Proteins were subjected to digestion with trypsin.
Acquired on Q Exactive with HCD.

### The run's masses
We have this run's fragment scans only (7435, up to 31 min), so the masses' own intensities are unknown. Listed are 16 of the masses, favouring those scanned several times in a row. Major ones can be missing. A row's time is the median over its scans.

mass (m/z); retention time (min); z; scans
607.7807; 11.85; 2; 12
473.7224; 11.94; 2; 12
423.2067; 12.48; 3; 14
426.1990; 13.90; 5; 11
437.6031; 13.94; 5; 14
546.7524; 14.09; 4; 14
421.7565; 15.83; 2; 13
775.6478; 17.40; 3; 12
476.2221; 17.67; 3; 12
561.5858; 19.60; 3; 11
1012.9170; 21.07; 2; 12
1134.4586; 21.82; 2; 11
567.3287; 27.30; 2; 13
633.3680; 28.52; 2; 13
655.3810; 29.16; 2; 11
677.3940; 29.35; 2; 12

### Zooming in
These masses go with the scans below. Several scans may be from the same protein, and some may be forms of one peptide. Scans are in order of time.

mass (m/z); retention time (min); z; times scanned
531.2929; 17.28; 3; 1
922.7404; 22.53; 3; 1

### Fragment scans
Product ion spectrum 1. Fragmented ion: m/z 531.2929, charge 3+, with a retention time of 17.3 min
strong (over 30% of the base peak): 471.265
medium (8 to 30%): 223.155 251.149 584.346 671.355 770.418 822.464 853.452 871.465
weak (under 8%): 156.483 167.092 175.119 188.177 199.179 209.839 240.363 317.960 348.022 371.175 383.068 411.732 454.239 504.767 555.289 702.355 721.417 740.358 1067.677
Match: HLGYSLVTHIPAGAR 0.99
Protein: ADAMTS-like protein 2 (Adamtsl2, Q7TSK7)
Assigned peaks: 175.119 is y1 | 223.155 is a2 | 251.149 is b2 | 411.732 is y8^2 | 454.239 is y5-NH3 | 471.265 is y5 | 504.767 is b9^2 | 584.346 is y6 | 671.355 is b6 | 721.417 is y7 | 770.418 is b7 | 822.464 is y8 | 853.452 is b8-H2O | 871.465 is b8

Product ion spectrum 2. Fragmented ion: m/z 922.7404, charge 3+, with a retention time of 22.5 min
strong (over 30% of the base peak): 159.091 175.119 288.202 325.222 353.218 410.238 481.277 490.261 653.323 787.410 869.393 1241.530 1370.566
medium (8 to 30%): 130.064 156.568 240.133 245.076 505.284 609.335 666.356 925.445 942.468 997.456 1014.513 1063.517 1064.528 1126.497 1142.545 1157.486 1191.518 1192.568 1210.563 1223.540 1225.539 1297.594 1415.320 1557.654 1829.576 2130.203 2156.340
Match: [+26.0157]-VGGLGAQGPSGSSEWEDEQSEYSDIR 0.90
Assigned peaks: 159.091 is immonium W | 175.119 is y1 | 240.133 is b3 | 245.076 is internal-ED | 288.202 is y2 | 325.222 is a4 | 353.218 is b4 | 410.238 is b5 | 481.277 is b6 | 490.261 is y4 | 609.335 is b7 | 653.323 is y5 | 666.356 is b8 | 869.393 is y7 | 997.456 is y8 | 1063.517 is b13-H2O | 1126.497 is y9 | 1210.563 is b14 | 1241.530 is y10 | 1370.566 is y11

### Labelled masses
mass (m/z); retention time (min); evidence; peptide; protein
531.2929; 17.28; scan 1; HLGYSLVTHIPAGAR; Adamtsl2
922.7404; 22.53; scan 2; [+26.0157]-VGGLGAQGPSGSSEWEDEQSEYSDIR; -